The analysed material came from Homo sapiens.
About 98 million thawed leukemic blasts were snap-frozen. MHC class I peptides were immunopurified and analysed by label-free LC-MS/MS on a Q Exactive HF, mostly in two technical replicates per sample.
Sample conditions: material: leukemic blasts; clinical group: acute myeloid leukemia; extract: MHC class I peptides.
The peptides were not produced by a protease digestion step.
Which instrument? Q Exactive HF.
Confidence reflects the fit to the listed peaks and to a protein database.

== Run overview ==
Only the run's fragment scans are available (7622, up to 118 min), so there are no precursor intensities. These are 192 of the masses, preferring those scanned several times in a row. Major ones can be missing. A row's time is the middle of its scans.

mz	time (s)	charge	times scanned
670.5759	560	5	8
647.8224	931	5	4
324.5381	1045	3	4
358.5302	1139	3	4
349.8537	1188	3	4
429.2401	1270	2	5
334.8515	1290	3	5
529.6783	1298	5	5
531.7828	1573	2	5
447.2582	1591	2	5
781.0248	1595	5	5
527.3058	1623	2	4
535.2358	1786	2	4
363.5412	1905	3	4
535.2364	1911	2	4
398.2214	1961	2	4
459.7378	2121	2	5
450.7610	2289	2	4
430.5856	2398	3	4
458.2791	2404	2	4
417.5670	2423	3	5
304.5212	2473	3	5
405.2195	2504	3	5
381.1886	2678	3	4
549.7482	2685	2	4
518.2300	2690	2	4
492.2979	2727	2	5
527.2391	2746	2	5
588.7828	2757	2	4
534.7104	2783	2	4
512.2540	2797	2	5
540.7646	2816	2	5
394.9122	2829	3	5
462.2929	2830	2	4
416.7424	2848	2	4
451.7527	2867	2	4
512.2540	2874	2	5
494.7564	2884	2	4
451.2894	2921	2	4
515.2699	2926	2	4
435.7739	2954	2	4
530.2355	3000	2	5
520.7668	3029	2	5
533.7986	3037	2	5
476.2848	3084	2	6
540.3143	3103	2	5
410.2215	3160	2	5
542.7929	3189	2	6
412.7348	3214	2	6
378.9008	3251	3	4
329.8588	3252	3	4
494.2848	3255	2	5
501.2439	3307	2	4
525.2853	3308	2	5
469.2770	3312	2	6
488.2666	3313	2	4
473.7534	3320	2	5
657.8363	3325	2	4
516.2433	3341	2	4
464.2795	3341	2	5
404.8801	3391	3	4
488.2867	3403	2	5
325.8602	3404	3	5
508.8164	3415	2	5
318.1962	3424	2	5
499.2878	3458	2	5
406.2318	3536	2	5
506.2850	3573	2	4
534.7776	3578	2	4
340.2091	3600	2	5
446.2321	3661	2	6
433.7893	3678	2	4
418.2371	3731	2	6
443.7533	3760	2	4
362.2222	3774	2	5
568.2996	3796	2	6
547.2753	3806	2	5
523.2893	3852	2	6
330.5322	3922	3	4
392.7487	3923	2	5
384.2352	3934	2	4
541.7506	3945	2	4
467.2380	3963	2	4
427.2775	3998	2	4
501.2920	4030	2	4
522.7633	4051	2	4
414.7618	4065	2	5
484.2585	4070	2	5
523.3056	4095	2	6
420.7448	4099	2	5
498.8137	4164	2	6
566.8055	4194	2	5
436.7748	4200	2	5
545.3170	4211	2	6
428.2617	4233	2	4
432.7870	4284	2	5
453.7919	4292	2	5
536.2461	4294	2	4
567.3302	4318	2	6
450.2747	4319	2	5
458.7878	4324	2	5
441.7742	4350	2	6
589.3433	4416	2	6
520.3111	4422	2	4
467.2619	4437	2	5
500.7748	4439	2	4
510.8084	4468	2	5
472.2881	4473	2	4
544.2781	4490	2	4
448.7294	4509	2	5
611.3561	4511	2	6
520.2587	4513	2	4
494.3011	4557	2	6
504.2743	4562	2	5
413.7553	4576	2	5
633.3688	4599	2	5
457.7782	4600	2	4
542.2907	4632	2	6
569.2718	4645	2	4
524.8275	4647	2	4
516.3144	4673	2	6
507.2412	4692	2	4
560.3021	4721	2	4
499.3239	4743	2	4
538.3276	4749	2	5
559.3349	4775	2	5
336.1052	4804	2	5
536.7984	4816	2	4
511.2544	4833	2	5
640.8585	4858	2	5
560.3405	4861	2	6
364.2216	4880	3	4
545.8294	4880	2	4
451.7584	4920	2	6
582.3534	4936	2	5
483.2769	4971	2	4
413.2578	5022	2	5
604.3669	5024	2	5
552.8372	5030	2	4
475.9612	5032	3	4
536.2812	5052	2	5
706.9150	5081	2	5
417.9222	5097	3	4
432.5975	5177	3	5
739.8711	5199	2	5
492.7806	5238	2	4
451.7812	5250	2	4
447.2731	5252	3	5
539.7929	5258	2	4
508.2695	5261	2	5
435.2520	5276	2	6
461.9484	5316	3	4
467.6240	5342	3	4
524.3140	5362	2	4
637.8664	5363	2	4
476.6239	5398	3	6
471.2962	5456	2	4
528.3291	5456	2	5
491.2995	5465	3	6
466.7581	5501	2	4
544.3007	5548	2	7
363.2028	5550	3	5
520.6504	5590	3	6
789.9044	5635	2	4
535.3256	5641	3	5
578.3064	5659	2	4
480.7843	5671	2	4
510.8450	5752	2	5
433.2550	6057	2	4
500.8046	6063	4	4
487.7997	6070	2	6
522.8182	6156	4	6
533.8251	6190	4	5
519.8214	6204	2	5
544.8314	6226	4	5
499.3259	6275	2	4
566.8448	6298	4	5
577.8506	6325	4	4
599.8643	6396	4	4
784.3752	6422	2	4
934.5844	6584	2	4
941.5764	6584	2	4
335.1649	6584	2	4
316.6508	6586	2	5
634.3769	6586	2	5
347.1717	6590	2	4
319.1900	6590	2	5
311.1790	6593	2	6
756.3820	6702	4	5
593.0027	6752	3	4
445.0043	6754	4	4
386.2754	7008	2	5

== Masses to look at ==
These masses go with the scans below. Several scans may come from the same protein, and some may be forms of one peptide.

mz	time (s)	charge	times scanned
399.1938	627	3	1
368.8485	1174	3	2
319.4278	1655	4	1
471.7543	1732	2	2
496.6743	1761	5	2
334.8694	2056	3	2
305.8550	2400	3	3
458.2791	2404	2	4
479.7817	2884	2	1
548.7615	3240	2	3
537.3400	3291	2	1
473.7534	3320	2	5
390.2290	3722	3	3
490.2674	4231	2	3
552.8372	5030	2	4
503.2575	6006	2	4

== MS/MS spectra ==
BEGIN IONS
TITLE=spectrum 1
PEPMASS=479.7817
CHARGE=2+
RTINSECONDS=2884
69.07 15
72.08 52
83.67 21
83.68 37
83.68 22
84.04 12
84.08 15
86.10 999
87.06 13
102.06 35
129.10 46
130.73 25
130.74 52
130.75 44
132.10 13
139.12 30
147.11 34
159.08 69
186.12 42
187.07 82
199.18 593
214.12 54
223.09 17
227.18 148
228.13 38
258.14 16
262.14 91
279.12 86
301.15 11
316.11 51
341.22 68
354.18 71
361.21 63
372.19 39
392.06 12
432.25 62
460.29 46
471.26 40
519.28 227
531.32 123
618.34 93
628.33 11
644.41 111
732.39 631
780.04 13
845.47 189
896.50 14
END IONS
Matched peaks:
- 147.11: y1 +K
- 262.14: y2 +D
- 361.21: y3 +V
- 432.25: y4 +A
- 519.28: y5 +S
- 618.34: y6 +V
- 732.39: y7 +N
- 845.47: y8 +L
- 227.18: b2 +IL
- 341.22: b3 +N
- 129.10: y1-H2O
- 199.18: a2
- 159.08: int(SA)
- 186.12: int(NV-CO)
- 214.12: int(NV)
- 228.13: int(LN)
- 258.14: int(VSA)
- 301.15: int(NVS)
- 372.19: int(NVSA)
- 72.08: immonium V
- 84.08: immonium K-NH3
- 86.10: immonium L/I
- 87.06: immonium N
Top candidate: ILNVSAVDK
Estimated confidence: 99%
Source protein: Heat shock cognate 71 kDa protein (HSPA8, P11142)
Likely co-fragmented peptide: DAELATRAL, charge 2, m/z 480.26; its peaks: y1 132.10, b2 187.07, b3 316.11, y4 460.29, y5 531.32, y6 644.41

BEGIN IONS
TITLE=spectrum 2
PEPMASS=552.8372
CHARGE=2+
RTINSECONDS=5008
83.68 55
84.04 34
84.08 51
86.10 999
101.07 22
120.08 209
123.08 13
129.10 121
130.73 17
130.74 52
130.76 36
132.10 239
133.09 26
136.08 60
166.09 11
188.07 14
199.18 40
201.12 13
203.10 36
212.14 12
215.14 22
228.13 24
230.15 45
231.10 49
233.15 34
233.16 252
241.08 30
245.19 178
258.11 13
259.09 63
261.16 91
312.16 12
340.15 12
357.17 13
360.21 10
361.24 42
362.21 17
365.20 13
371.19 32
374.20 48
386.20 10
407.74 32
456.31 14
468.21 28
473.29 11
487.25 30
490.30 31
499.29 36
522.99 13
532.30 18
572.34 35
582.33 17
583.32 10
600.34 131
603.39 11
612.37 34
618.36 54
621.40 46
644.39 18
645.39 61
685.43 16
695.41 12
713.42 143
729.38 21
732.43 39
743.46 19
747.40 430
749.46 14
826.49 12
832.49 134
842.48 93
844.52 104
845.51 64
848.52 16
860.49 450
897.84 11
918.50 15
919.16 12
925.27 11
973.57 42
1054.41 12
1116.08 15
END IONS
Matched peaks:
- 132.10: y1 +L
- 245.19: y2 +L
- 743.46: y6
- 844.52: y7 +T
- 261.16: b2 +FL
- 362.21: b3 +T
- 490.30: b4 +K
- 618.36: b5 +Q
- 747.40: b6 +E
- 374.20: b6²⁺
- 860.49: b7 +I
- 973.57: b8 +L
- 365.20: b6-H2O²⁺
- 842.48: b7-H2O
- 233.16: a2
- 832.49: a7
- 212.14: int(TK-H2O)
- 215.14: int(LT)
- 230.15: int(TK)
- 258.11: int(QE)
- 371.19: int(QEI)
- 386.20: int(KQE)
- 487.25: int(TKQE)
- 499.29: int(KQEI)
- 84.04: immonium E-H2O
- 84.08: immonium K-NH3
- 86.10: immonium L/I
- 101.07: immonium Q
- 120.08: immonium F
Top candidate: FLTKQEILL
Estimated confidence: 99%
Source protein: Calcium and integrin-binding protein 1 (CIB1, Q99828)

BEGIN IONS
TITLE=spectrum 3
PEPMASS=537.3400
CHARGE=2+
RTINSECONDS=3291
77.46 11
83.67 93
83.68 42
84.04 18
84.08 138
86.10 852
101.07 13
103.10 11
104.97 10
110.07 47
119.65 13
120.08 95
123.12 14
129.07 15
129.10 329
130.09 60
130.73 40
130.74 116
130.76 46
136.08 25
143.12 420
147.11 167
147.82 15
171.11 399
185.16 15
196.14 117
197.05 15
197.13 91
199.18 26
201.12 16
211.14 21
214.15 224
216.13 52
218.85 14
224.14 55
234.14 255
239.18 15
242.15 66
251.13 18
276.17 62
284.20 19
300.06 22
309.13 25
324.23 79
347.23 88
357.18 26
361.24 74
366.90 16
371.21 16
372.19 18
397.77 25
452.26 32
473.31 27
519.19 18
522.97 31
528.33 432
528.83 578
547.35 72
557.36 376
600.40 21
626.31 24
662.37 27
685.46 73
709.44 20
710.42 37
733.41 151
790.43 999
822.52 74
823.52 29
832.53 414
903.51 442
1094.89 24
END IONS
Matched peaks:
- 147.11: y1 +K
- 234.14: y2 +S
- 347.23: y3 +I
- 557.36: y5 +PI
- 685.46: y6 +K
- 832.53: y7 +F
- 473.31: y8²⁺ +I
- 242.15: b2 +QI
- 129.10: y1-H2O
- 130.09: y1-NH3
- 216.13: y2-H2O
- 224.14: b2-H2O
- 371.21: b3-H2O
- 372.19: b3-NH3
- 709.44: b6-H2O
- 710.42: b6-NH3
- 822.52: b7-H2O
- 823.52: b7-NH3
- 101.07: a1
- 214.15: a2
- 528.33: parent-H2O²⁺
- 528.83: parent-NH3²⁺
- 201.12: int(IS)
- 211.14: int(PI)
- 276.17: int(FK)
- 324.23: int(PII)
- 84.04: immonium Q-NH3
- 84.08: immonium K-NH3
- 86.10: immonium L/I
- 120.08: immonium F
Top candidate: QIFKPIISK
Estimated confidence: 99%
Source protein: Histone deacetylase 2 (HDAC2, Q92769)
Likely co-fragmented peptide: AVIGADSVTLK, charge 2, m/z 537.31; its peaks: b2 171.11, b3 284.20, y3 361.24, y5 547.35, y6 662.37, y7 733.41, y8 790.43, y9 903.51

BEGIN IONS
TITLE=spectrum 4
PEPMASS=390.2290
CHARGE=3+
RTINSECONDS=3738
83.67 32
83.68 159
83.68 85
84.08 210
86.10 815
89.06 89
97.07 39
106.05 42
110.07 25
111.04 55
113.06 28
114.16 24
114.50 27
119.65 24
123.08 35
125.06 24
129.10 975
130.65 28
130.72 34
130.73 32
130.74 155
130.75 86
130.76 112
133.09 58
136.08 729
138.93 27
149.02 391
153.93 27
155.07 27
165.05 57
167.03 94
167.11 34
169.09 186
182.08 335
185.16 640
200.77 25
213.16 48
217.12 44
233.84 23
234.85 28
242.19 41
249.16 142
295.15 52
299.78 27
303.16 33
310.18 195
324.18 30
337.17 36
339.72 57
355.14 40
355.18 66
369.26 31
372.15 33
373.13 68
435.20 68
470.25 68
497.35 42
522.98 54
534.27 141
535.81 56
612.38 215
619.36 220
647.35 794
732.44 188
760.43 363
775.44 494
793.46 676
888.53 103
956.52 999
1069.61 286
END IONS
Matched peaks:
- 182.08: y1 +Y
- 310.18: y2 +K
- 339.72: y5²⁺ +RVL
- 793.46: y6 +D
- 956.52: y7 +Y
- 1069.61: y8 +L
- 213.16: b2 +VL
- 647.35: b5 +YDR
- 324.18: b5²⁺
- 775.44: y6-H2O
- 470.25: y7-NH3²⁺
- 185.16: a2
- 619.36: a5
- 242.19: int(LK)
- 369.26: int(RVL)
- 435.20: int(YDR)
- 497.35: int(RVLK)
- 534.27: int(YDRV)
- 84.08: immonium K-NH3
- 86.10: immonium L/I
- 136.08: immonium Y
Top candidate: VLYDRVLKY
Estimated confidence: 99%
Source protein: Signal recognition particle subunit SRP68 (SRP68, Q9UHB9)

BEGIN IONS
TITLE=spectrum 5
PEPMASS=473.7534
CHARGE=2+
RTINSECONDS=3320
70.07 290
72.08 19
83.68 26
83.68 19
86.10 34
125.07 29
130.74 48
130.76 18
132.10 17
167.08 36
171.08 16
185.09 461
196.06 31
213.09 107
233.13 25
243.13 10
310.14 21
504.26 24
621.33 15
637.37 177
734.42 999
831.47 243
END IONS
Matched peaks:
- 132.10: y1 +I
- 637.37: y5
- 734.42: y6 +P
- 831.47: y7 +P
- 213.09: b2 +DP
- 310.14: b3 +P
- 185.09: a2
- 504.26: int(PYSR)
- 70.07: immonium P
- 72.08: immonium V
- 86.10: immonium L/I
Top candidate: DPPYSRVI
Estimated confidence: 99%
Source protein: E3 ubiquitin-protein ligase Praja-2 (PJA2, O43164)

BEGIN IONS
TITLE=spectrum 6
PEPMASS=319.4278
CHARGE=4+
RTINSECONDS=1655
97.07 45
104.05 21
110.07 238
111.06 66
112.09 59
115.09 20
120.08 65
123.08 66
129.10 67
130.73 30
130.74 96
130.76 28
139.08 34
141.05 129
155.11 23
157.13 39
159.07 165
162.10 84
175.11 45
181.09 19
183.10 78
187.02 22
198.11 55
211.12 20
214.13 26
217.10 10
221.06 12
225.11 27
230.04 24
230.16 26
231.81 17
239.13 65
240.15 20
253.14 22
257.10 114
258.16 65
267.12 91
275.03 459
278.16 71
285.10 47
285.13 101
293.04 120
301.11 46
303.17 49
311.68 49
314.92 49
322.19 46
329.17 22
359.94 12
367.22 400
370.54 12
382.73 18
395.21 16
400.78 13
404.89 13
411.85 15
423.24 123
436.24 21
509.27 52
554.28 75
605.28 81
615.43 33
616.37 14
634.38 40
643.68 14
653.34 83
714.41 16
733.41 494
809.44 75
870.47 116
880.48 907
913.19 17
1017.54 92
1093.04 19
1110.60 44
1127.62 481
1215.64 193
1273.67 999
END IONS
Matched peaks:
- 322.19: y2 +RF
- 423.24: y3 +T
- 554.28: y4 +M
- 653.34: y5 +V
- 809.44: y6 +R
- 880.48: y7 +A
- 1017.54: y8 +H
- 509.27: y8²⁺
- 258.16: b2 +RT
- 395.21: b3 +H
- 198.11: b3²⁺
- 311.68: b5²⁺ +AR
- 370.54: b9³⁺
- 240.15: b2-H2O
- 303.17: b5-NH3²⁺
- 230.16: a2
- 367.22: a3
- 314.92: parent-H2O⁴⁺
- 104.05: immonium M
- 110.07: immonium H
- 112.09: immonium R-NH3
- 120.08: immonium F
Top candidate: RTHARVMTRF
Estimated confidence: 99%
Source protein: Protein transport protein Sec16A (SEC16A, O15027)

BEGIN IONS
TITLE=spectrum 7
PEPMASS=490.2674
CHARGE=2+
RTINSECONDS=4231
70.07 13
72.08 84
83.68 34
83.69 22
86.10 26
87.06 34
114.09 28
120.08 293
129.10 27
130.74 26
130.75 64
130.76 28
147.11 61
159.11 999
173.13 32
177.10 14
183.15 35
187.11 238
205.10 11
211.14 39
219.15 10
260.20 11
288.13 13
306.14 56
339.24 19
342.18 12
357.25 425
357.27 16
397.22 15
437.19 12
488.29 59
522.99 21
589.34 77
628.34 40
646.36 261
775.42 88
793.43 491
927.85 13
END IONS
Matched peaks:
- 147.11: y1 +K
- 260.20: y2 +L
- 357.25: y3 +P
- 488.29: y4 +M
- 589.34: y5 +T
- 646.36: y6 +G
- 793.43: y7 +F
- 397.22: y7²⁺
- 187.11: b2 +SV
- 129.10: y1-H2O
- 339.24: y3-H2O
- 628.34: y6-H2O
- 775.42: y7-H2O
- 159.11: a2
- 177.10: int(FG-CO)
- 183.15: int(PL-CO)
- 205.10: int(FG)
- 211.14: int(PL)
- 288.13: int(FGT-H2O)
- 306.14: int(FGT)
- 342.18: int(MPL)
- 437.19: int(FGTM)
- 70.07: immonium P
- 72.08: immonium V
- 86.10: immonium L/I
- 120.08: immonium F
Top candidate: SVFGTMPLK
Estimated confidence: 99%
Source protein: Exostosin-2 (EXT2, Q93063)

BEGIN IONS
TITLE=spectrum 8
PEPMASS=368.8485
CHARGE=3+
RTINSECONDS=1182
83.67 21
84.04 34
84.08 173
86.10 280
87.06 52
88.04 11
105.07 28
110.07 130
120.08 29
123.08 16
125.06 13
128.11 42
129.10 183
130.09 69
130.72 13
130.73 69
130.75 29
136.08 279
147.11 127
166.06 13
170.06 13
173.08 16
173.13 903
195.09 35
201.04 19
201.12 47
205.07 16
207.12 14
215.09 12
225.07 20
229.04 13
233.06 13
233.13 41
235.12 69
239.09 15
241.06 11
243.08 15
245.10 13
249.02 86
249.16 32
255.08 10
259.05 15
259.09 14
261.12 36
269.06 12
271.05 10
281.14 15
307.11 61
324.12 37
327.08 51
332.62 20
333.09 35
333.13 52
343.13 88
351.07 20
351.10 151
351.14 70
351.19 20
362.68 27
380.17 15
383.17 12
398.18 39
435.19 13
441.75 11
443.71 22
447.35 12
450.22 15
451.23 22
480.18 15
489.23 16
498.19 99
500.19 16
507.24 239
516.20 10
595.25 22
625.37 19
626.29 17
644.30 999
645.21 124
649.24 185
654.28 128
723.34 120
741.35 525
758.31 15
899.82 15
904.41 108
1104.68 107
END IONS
Matched peaks:
- 147.11: y1 +K
- 450.22: y4 +STD
- 507.24: y5 +G
- 644.30: y6 +H
- 741.35: y7 +P
- 904.41: y8 +Y
- 201.12: b2 +SI
- 129.10: y1-H2O
- 130.09: y1-NH3
- 489.23: y5-H2O
- 626.29: y6-H2O
- 723.34: y7-H2O
- 443.71: y8-H2O²⁺
- 362.68: b7-H2O²⁺
- 173.13: a2
- 195.09: int(HG)
- 207.12: int(PH-CO)
- 233.13: int(YP-CO)
- 235.12: int(PH)
- 261.12: int(YP)
- 383.17: int(HGST)
- 398.18: int(YPH)
- 595.25: int(PHGSTD)
- 84.08: immonium K-NH3
- 86.10: immonium L/I
- 88.04: immonium D
- 110.07: immonium H
- 136.08: immonium Y
Top candidate: SIYPHGSTDK
Estimated confidence: 99%
Source protein: Proteasome subunit beta type-7 (PSMB7, Q99436)

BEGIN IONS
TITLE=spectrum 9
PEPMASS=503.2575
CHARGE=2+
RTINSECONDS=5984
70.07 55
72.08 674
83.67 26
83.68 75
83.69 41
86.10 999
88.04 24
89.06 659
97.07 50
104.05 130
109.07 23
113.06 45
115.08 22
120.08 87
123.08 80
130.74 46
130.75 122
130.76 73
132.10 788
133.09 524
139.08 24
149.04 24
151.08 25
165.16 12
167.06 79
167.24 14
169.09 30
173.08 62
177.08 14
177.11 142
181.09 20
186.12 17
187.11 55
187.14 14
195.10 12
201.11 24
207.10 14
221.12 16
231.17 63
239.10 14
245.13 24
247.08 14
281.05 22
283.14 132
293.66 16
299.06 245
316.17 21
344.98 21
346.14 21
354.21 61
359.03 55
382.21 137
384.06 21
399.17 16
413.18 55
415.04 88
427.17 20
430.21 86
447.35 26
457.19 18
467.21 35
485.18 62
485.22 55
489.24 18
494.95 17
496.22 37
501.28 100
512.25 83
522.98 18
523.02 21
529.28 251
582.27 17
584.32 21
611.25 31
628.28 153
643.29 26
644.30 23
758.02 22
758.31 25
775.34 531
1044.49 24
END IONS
Matched peaks:
- 132.10: y1 +I
- 231.17: y2 +V
- 245.13: b2 +FP
- 316.17: b3 +A
- 430.21: b4 +N
- 529.28: b5 +V
- 775.34: b7 +MD
- 413.18: b4-NH3
- 512.25: b5-NH3
- 643.29: b6-NH3
- 758.31: b7-NH3
- 501.28: a5
- 247.08: int(MD)
- 283.14: int(PAN)
- 346.14: int(VMD)
- 382.21: int(PANV)
- 628.28: int(PANVMD)
- 70.07: immonium P
- 72.08: immonium V
- 86.10: immonium L/I
- 88.04: immonium D
- 104.05: immonium M
- 120.08: immonium F
Top candidate: FPANVMDVI
Estimated confidence: 99%
Source protein: Probable ATP-dependent RNA helicase DDX5 (DDX5, P17844)

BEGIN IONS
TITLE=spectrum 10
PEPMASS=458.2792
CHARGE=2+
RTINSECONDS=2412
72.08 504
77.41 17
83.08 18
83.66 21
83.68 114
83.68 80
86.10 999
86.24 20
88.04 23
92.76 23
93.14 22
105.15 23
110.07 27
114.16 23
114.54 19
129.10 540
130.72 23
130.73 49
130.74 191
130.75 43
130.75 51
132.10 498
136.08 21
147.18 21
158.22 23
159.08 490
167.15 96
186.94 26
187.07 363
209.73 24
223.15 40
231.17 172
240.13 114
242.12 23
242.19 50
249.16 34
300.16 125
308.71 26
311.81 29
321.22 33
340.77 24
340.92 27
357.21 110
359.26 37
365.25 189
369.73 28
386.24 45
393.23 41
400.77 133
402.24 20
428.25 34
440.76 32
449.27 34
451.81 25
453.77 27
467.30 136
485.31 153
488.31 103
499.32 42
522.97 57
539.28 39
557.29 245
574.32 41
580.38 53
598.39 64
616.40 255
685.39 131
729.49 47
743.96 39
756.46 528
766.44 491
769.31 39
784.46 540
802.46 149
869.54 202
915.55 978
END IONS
Matched peaks:
- 132.10: y1 +I
- 231.17: y2 +V
- 359.26: y3 +K
- 488.31: y4 +E
- 616.40: y5 +K
- 308.71: y5²⁺
- 729.49: y6 +L
- 365.25: y6²⁺
- 400.77: y7²⁺ +A
- 187.07: b2 +DA
- 300.16: b3 +L
- 428.25: b4 +K
- 557.29: b5 +E
- 685.39: b6 +K
- 784.46: b7 +V
- 598.39: y5-H2O
- 539.28: b5-H2O
- 766.44: b7-H2O
- 88.04: a1
- 159.08: a2
- 756.46: a7
- 449.27: parent-H2O²⁺
- 915.55: parent
- 242.19: int(LK)
- 357.21: int(EKV)
- 386.24: int(KEK)
- 485.31: int(KEKV)
- 499.32: int(LKEK)
- 72.08: immonium V
- 86.10: immonium L/I
Top candidate: DALKEKVI
Estimated confidence: 99%
Source protein: S-adenosylmethionine synthase isoform type-2 (MAT2A, P31153)

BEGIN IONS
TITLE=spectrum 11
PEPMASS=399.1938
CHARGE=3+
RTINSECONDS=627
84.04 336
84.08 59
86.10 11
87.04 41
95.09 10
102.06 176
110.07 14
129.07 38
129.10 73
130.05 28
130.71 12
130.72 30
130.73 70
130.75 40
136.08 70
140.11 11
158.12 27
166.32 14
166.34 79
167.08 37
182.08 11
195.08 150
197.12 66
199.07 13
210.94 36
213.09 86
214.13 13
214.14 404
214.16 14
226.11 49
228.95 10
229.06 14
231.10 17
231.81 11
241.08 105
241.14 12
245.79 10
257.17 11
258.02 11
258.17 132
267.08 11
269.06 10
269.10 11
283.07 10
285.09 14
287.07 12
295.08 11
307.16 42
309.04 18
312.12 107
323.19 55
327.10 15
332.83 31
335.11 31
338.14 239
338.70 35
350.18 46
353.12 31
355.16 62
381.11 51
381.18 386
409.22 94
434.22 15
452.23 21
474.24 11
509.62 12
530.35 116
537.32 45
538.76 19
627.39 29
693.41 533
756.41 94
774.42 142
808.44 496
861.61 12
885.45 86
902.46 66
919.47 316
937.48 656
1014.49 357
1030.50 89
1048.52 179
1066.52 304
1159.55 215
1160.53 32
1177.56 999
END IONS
Matched peaks:
- 182.08: y1 +Y
- 409.22: y3 +AR
- 537.32: y4 +K
- 693.41: y5 +R
- 808.44: y6 +D
- 937.48: y7 +E
- 1066.52: y8 +E
- 1014.49: b8
- 338.70: y5-NH3²⁺
- 919.47: y7-H2O
- 1048.52: y8-H2O
- 241.08: b2-H2O
- 102.06: a1
- 231.10: a2
- 84.04: immonium E-H2O
- 84.08: immonium K-NH3
- 136.08: immonium Y
Top candidate: EEEDRKARY
Estimated confidence: 99%
Source protein: Zinc finger and BTB domain-containing protein 16 (ZBTB16, Q05516)

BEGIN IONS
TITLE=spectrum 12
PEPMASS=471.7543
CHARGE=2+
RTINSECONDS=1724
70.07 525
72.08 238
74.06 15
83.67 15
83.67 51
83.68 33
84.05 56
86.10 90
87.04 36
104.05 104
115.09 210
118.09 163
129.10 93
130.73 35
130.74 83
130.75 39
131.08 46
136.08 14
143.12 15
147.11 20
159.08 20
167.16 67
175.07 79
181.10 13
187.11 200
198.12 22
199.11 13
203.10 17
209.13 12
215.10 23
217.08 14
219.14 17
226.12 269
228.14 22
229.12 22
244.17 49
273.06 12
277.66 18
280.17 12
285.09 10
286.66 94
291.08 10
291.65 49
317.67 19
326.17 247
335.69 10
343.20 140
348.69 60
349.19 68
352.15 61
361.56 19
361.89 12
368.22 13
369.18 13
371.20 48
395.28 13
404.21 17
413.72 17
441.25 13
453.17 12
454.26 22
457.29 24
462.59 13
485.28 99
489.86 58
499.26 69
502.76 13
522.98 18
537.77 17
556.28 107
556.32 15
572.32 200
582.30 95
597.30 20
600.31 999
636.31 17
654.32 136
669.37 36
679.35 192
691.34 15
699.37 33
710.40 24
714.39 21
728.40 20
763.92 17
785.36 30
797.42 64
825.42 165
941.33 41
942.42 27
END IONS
Matched peaks:
- 118.09: y1 +V
- 343.20: y3 +PQ
- 728.40: y6 +RQT
- 215.10: b2 +DV
- 371.20: b3 +R
- 499.26: b4 +Q
- 600.31: b5 +T
- 349.19: b6²⁺ +P
- 825.42: b7 +Q
- 228.14: y2-H2O
- 229.12: y2-NH3
- 326.17: y3-NH3
- 710.40: y6-H2O
- 582.30: b5-H2O
- 291.65: b5-H2O²⁺
- 679.35: b6-H2O
- 404.21: b7-H2O²⁺
- 187.11: a2
- 572.32: a5
- 797.42: a7
- 181.10: int(TP-H2O)
- 198.12: int(PQ-CO)
- 199.11: int(TP)
- 226.12: int(PQ)
- 485.28: int(VRQT)
- 70.07: immonium P
- 72.08: immonium V
- 74.06: immonium T
- 84.05: immonium Q-NH3
Top candidate: DVRQTPQV
Estimated confidence: 99%
Source protein: Wee1-like protein kinase (WEE1, P30291)

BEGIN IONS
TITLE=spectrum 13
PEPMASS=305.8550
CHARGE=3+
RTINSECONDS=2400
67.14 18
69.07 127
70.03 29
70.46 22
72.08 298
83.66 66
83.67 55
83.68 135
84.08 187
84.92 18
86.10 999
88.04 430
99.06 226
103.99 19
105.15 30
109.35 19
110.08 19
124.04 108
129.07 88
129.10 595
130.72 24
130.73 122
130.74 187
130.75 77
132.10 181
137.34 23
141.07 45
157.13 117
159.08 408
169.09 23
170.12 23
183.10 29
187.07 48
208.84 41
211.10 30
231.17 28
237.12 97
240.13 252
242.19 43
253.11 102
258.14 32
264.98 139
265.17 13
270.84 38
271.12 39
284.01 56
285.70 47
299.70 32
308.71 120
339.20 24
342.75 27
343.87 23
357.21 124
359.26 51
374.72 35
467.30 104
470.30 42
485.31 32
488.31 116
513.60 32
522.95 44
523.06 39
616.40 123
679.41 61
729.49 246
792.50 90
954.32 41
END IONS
Same neutral mass as scan 10, at another charge and at about the same time. The peaks in common include that scan's b2, y1, y2, y3, y4, y5, y5²⁺ and y6.
Matched peaks:
- 132.10: y1 +I
- 231.17: y2 +V
- 359.26: y3 +K
- 488.31: y4 +E
- 616.40: y5 +K
- 308.71: y5²⁺
- 729.49: y6 +L
- 187.07: b2 +DA
- 470.30: y4-H2O
- 299.70: y5-H2O²⁺
- 88.04: a1
- 159.08: a2
- 240.13: int(KE-H2O)
- 242.19: int(LK)
- 258.14: int(KE)
- 339.20: int(EKV-H2O)
- 357.21: int(EKV)
- 485.31: int(KEKV)
- 72.08: immonium V
- 84.08: immonium K-NH3
- 86.10: immonium L/I
Top candidate: DALKEKVI
Estimated confidence: 99%
Source protein: S-adenosylmethionine synthase isoform type-2 (MAT2A, P31153)

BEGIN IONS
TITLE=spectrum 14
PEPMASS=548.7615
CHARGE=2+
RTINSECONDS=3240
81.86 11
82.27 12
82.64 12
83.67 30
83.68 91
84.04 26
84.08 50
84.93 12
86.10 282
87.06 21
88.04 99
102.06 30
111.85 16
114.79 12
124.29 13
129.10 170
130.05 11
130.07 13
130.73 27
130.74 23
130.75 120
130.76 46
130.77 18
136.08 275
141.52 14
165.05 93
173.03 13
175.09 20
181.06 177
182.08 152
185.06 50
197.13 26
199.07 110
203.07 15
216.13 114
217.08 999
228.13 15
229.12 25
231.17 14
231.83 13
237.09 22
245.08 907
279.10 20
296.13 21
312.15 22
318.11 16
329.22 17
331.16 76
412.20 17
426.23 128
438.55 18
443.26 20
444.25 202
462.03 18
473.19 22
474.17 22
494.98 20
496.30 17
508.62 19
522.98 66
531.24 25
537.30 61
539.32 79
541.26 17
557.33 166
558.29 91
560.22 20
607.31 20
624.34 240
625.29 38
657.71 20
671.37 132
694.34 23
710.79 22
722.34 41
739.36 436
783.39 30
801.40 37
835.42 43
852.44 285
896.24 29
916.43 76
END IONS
Matched peaks:
- 182.08: y1 +Y
- 296.13: y2 +N
- 537.30: y4 +KL
- 624.34: y5 +S
- 739.36: y6 +D
- 852.44: y7 +L
- 245.08: b2 +DE
- 473.19: b4 +LD
- 560.22: b5 +S
- 801.40: b7 +KL
- 279.10: y2-NH3
- 607.31: y5-NH3
- 722.34: y6-NH3
- 835.42: y7-NH3
- 783.39: b7-H2O
- 88.04: a1
- 217.08: a2
- 185.06: int(DS-H2O)
- 203.07: int(DS)
- 216.13: int(SK)
- 228.13: int(LN)
- 229.12: int(LD)
- 329.22: int(SKL)
- 331.16: int(DSK)
- 443.26: int(SKLN)
- 444.25: int(LDSK)
- 84.04: immonium E-H2O
- 84.08: immonium K-NH3
- 86.10: immonium L/I
- 87.06: immonium N
- 102.06: immonium E
- 136.08: immonium Y
Top candidate: DELDSKLNY
Estimated confidence: 99%
Source protein: Rho GDP-dissociation inhibitor 2 (ARHGDIB, P52566)

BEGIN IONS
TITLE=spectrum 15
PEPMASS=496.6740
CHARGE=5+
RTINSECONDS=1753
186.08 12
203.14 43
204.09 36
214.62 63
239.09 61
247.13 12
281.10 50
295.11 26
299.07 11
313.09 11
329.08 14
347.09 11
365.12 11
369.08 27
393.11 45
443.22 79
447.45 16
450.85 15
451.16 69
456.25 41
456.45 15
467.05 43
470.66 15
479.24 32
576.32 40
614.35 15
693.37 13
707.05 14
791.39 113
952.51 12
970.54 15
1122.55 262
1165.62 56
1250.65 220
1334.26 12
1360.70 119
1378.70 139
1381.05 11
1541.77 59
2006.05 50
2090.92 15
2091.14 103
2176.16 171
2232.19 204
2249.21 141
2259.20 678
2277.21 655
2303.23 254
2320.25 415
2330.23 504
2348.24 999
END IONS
Matched peaks:
- 203.14: y2 +AL
- 214.62: b3²⁺ +RRD
- 1122.55: b8
- 1250.65: b9 +K
- 1378.70: b10 +Q
- 1541.77: b11 +Y
- 2006.05: b15
- 707.05: b16³⁺ +L
- 2176.16: b17 +G
- 2277.21: b18 +T
- 2348.24: b19 +A
- 1360.70: b10-H2O
- 2259.20: b18-H2O
- 2330.23: b19-H2O
- 1165.62: b19-H2O²⁺
- 2249.21: a18
- 2320.25: a19
Top candidate: RRDQKWHDKQYKKAHLGTAL
Estimated confidence: 99%
Source protein: Small ribosomal subunit protein uS12 (RPS23, P62266)

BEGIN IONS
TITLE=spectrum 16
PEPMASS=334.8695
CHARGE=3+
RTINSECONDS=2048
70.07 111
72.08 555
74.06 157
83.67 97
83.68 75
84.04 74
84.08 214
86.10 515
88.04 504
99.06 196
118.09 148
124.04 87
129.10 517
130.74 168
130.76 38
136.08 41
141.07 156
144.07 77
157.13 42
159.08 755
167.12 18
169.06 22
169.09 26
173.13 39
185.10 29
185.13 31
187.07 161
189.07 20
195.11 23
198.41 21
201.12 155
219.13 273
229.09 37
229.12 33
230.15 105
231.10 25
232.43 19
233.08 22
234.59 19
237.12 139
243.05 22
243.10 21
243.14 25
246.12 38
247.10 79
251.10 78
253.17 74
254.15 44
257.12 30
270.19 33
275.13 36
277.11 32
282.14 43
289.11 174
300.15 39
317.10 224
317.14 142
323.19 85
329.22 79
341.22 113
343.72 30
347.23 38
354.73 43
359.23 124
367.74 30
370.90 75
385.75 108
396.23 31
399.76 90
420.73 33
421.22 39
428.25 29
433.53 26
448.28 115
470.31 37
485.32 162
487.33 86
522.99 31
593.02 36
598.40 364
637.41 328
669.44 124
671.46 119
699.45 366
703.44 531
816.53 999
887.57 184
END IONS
Matched peaks:
- 118.09: y1 +V
- 219.13: y2 +T
- 347.23: y3 +K
- 448.28: y4 +T
- 703.44: y6 +RV
- 816.53: y7 +I
- 887.57: y8 +A
- 187.07: b2 +DA
- 300.15: b3 +I
- 201.12: y2-H2O
- 329.22: y3-H2O
- 399.76: y7-H2O²⁺
- 169.06: b2-H2O
- 282.14: b3-H2O
- 88.04: a1
- 159.08: a2
- 157.13: int(AI-CO)
- 185.13: int(AI)
- 230.15: int(TK)
- 270.19: int(IR)
- 470.31: int(IRVT)
- 485.32: int(RVTK)
- 72.08: immonium V
- 74.06: immonium T
- 84.08: immonium K-NH3
- 86.10: immonium L/I
Top candidate: DAIRVTKTV
Estimated confidence: 99%
Source protein: WD repeat-containing protein 11 (WDR11, Q9BZH6)

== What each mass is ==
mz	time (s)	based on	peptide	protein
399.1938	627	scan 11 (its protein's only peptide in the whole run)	EEEDRKARY	ZBTB16 (rests on one peptide)
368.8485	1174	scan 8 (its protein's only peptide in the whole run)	SIYPHGSTDK	PSMB7 (rests on one peptide)
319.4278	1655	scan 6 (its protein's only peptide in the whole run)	RTHARVMTRF	SEC16A (rests on one peptide)
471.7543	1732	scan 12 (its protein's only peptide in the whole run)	DVRQTPQV	WEE1 (rests on one peptide)
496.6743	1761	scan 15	RRDQKWHDKQYKKAHLGTAL	RPS23
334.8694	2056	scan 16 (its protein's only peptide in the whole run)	DAIRVTKTV	WDR11 (rests on one peptide)
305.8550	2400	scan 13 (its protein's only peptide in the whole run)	DALKEKVI	MAT2A (rests on one peptide)
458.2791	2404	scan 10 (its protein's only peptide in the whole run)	DALKEKVI	MAT2A (rests on one peptide)
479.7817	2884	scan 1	ILNVSAVDK	HSPA8
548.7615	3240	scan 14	DELDSKLNY	ARHGDIB
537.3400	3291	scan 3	QIFKPIISK	HDAC2
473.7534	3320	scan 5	DPPYSRVI	PJA2
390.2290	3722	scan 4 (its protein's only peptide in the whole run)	VLYDRVLKY	SRP68 (rests on one peptide)
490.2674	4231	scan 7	SVFGTMPLK	EXT2
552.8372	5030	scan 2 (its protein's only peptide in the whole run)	FLTKQEILL	CIB1 (rests on one peptide)
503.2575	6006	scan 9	FPANVMDVI	DDX5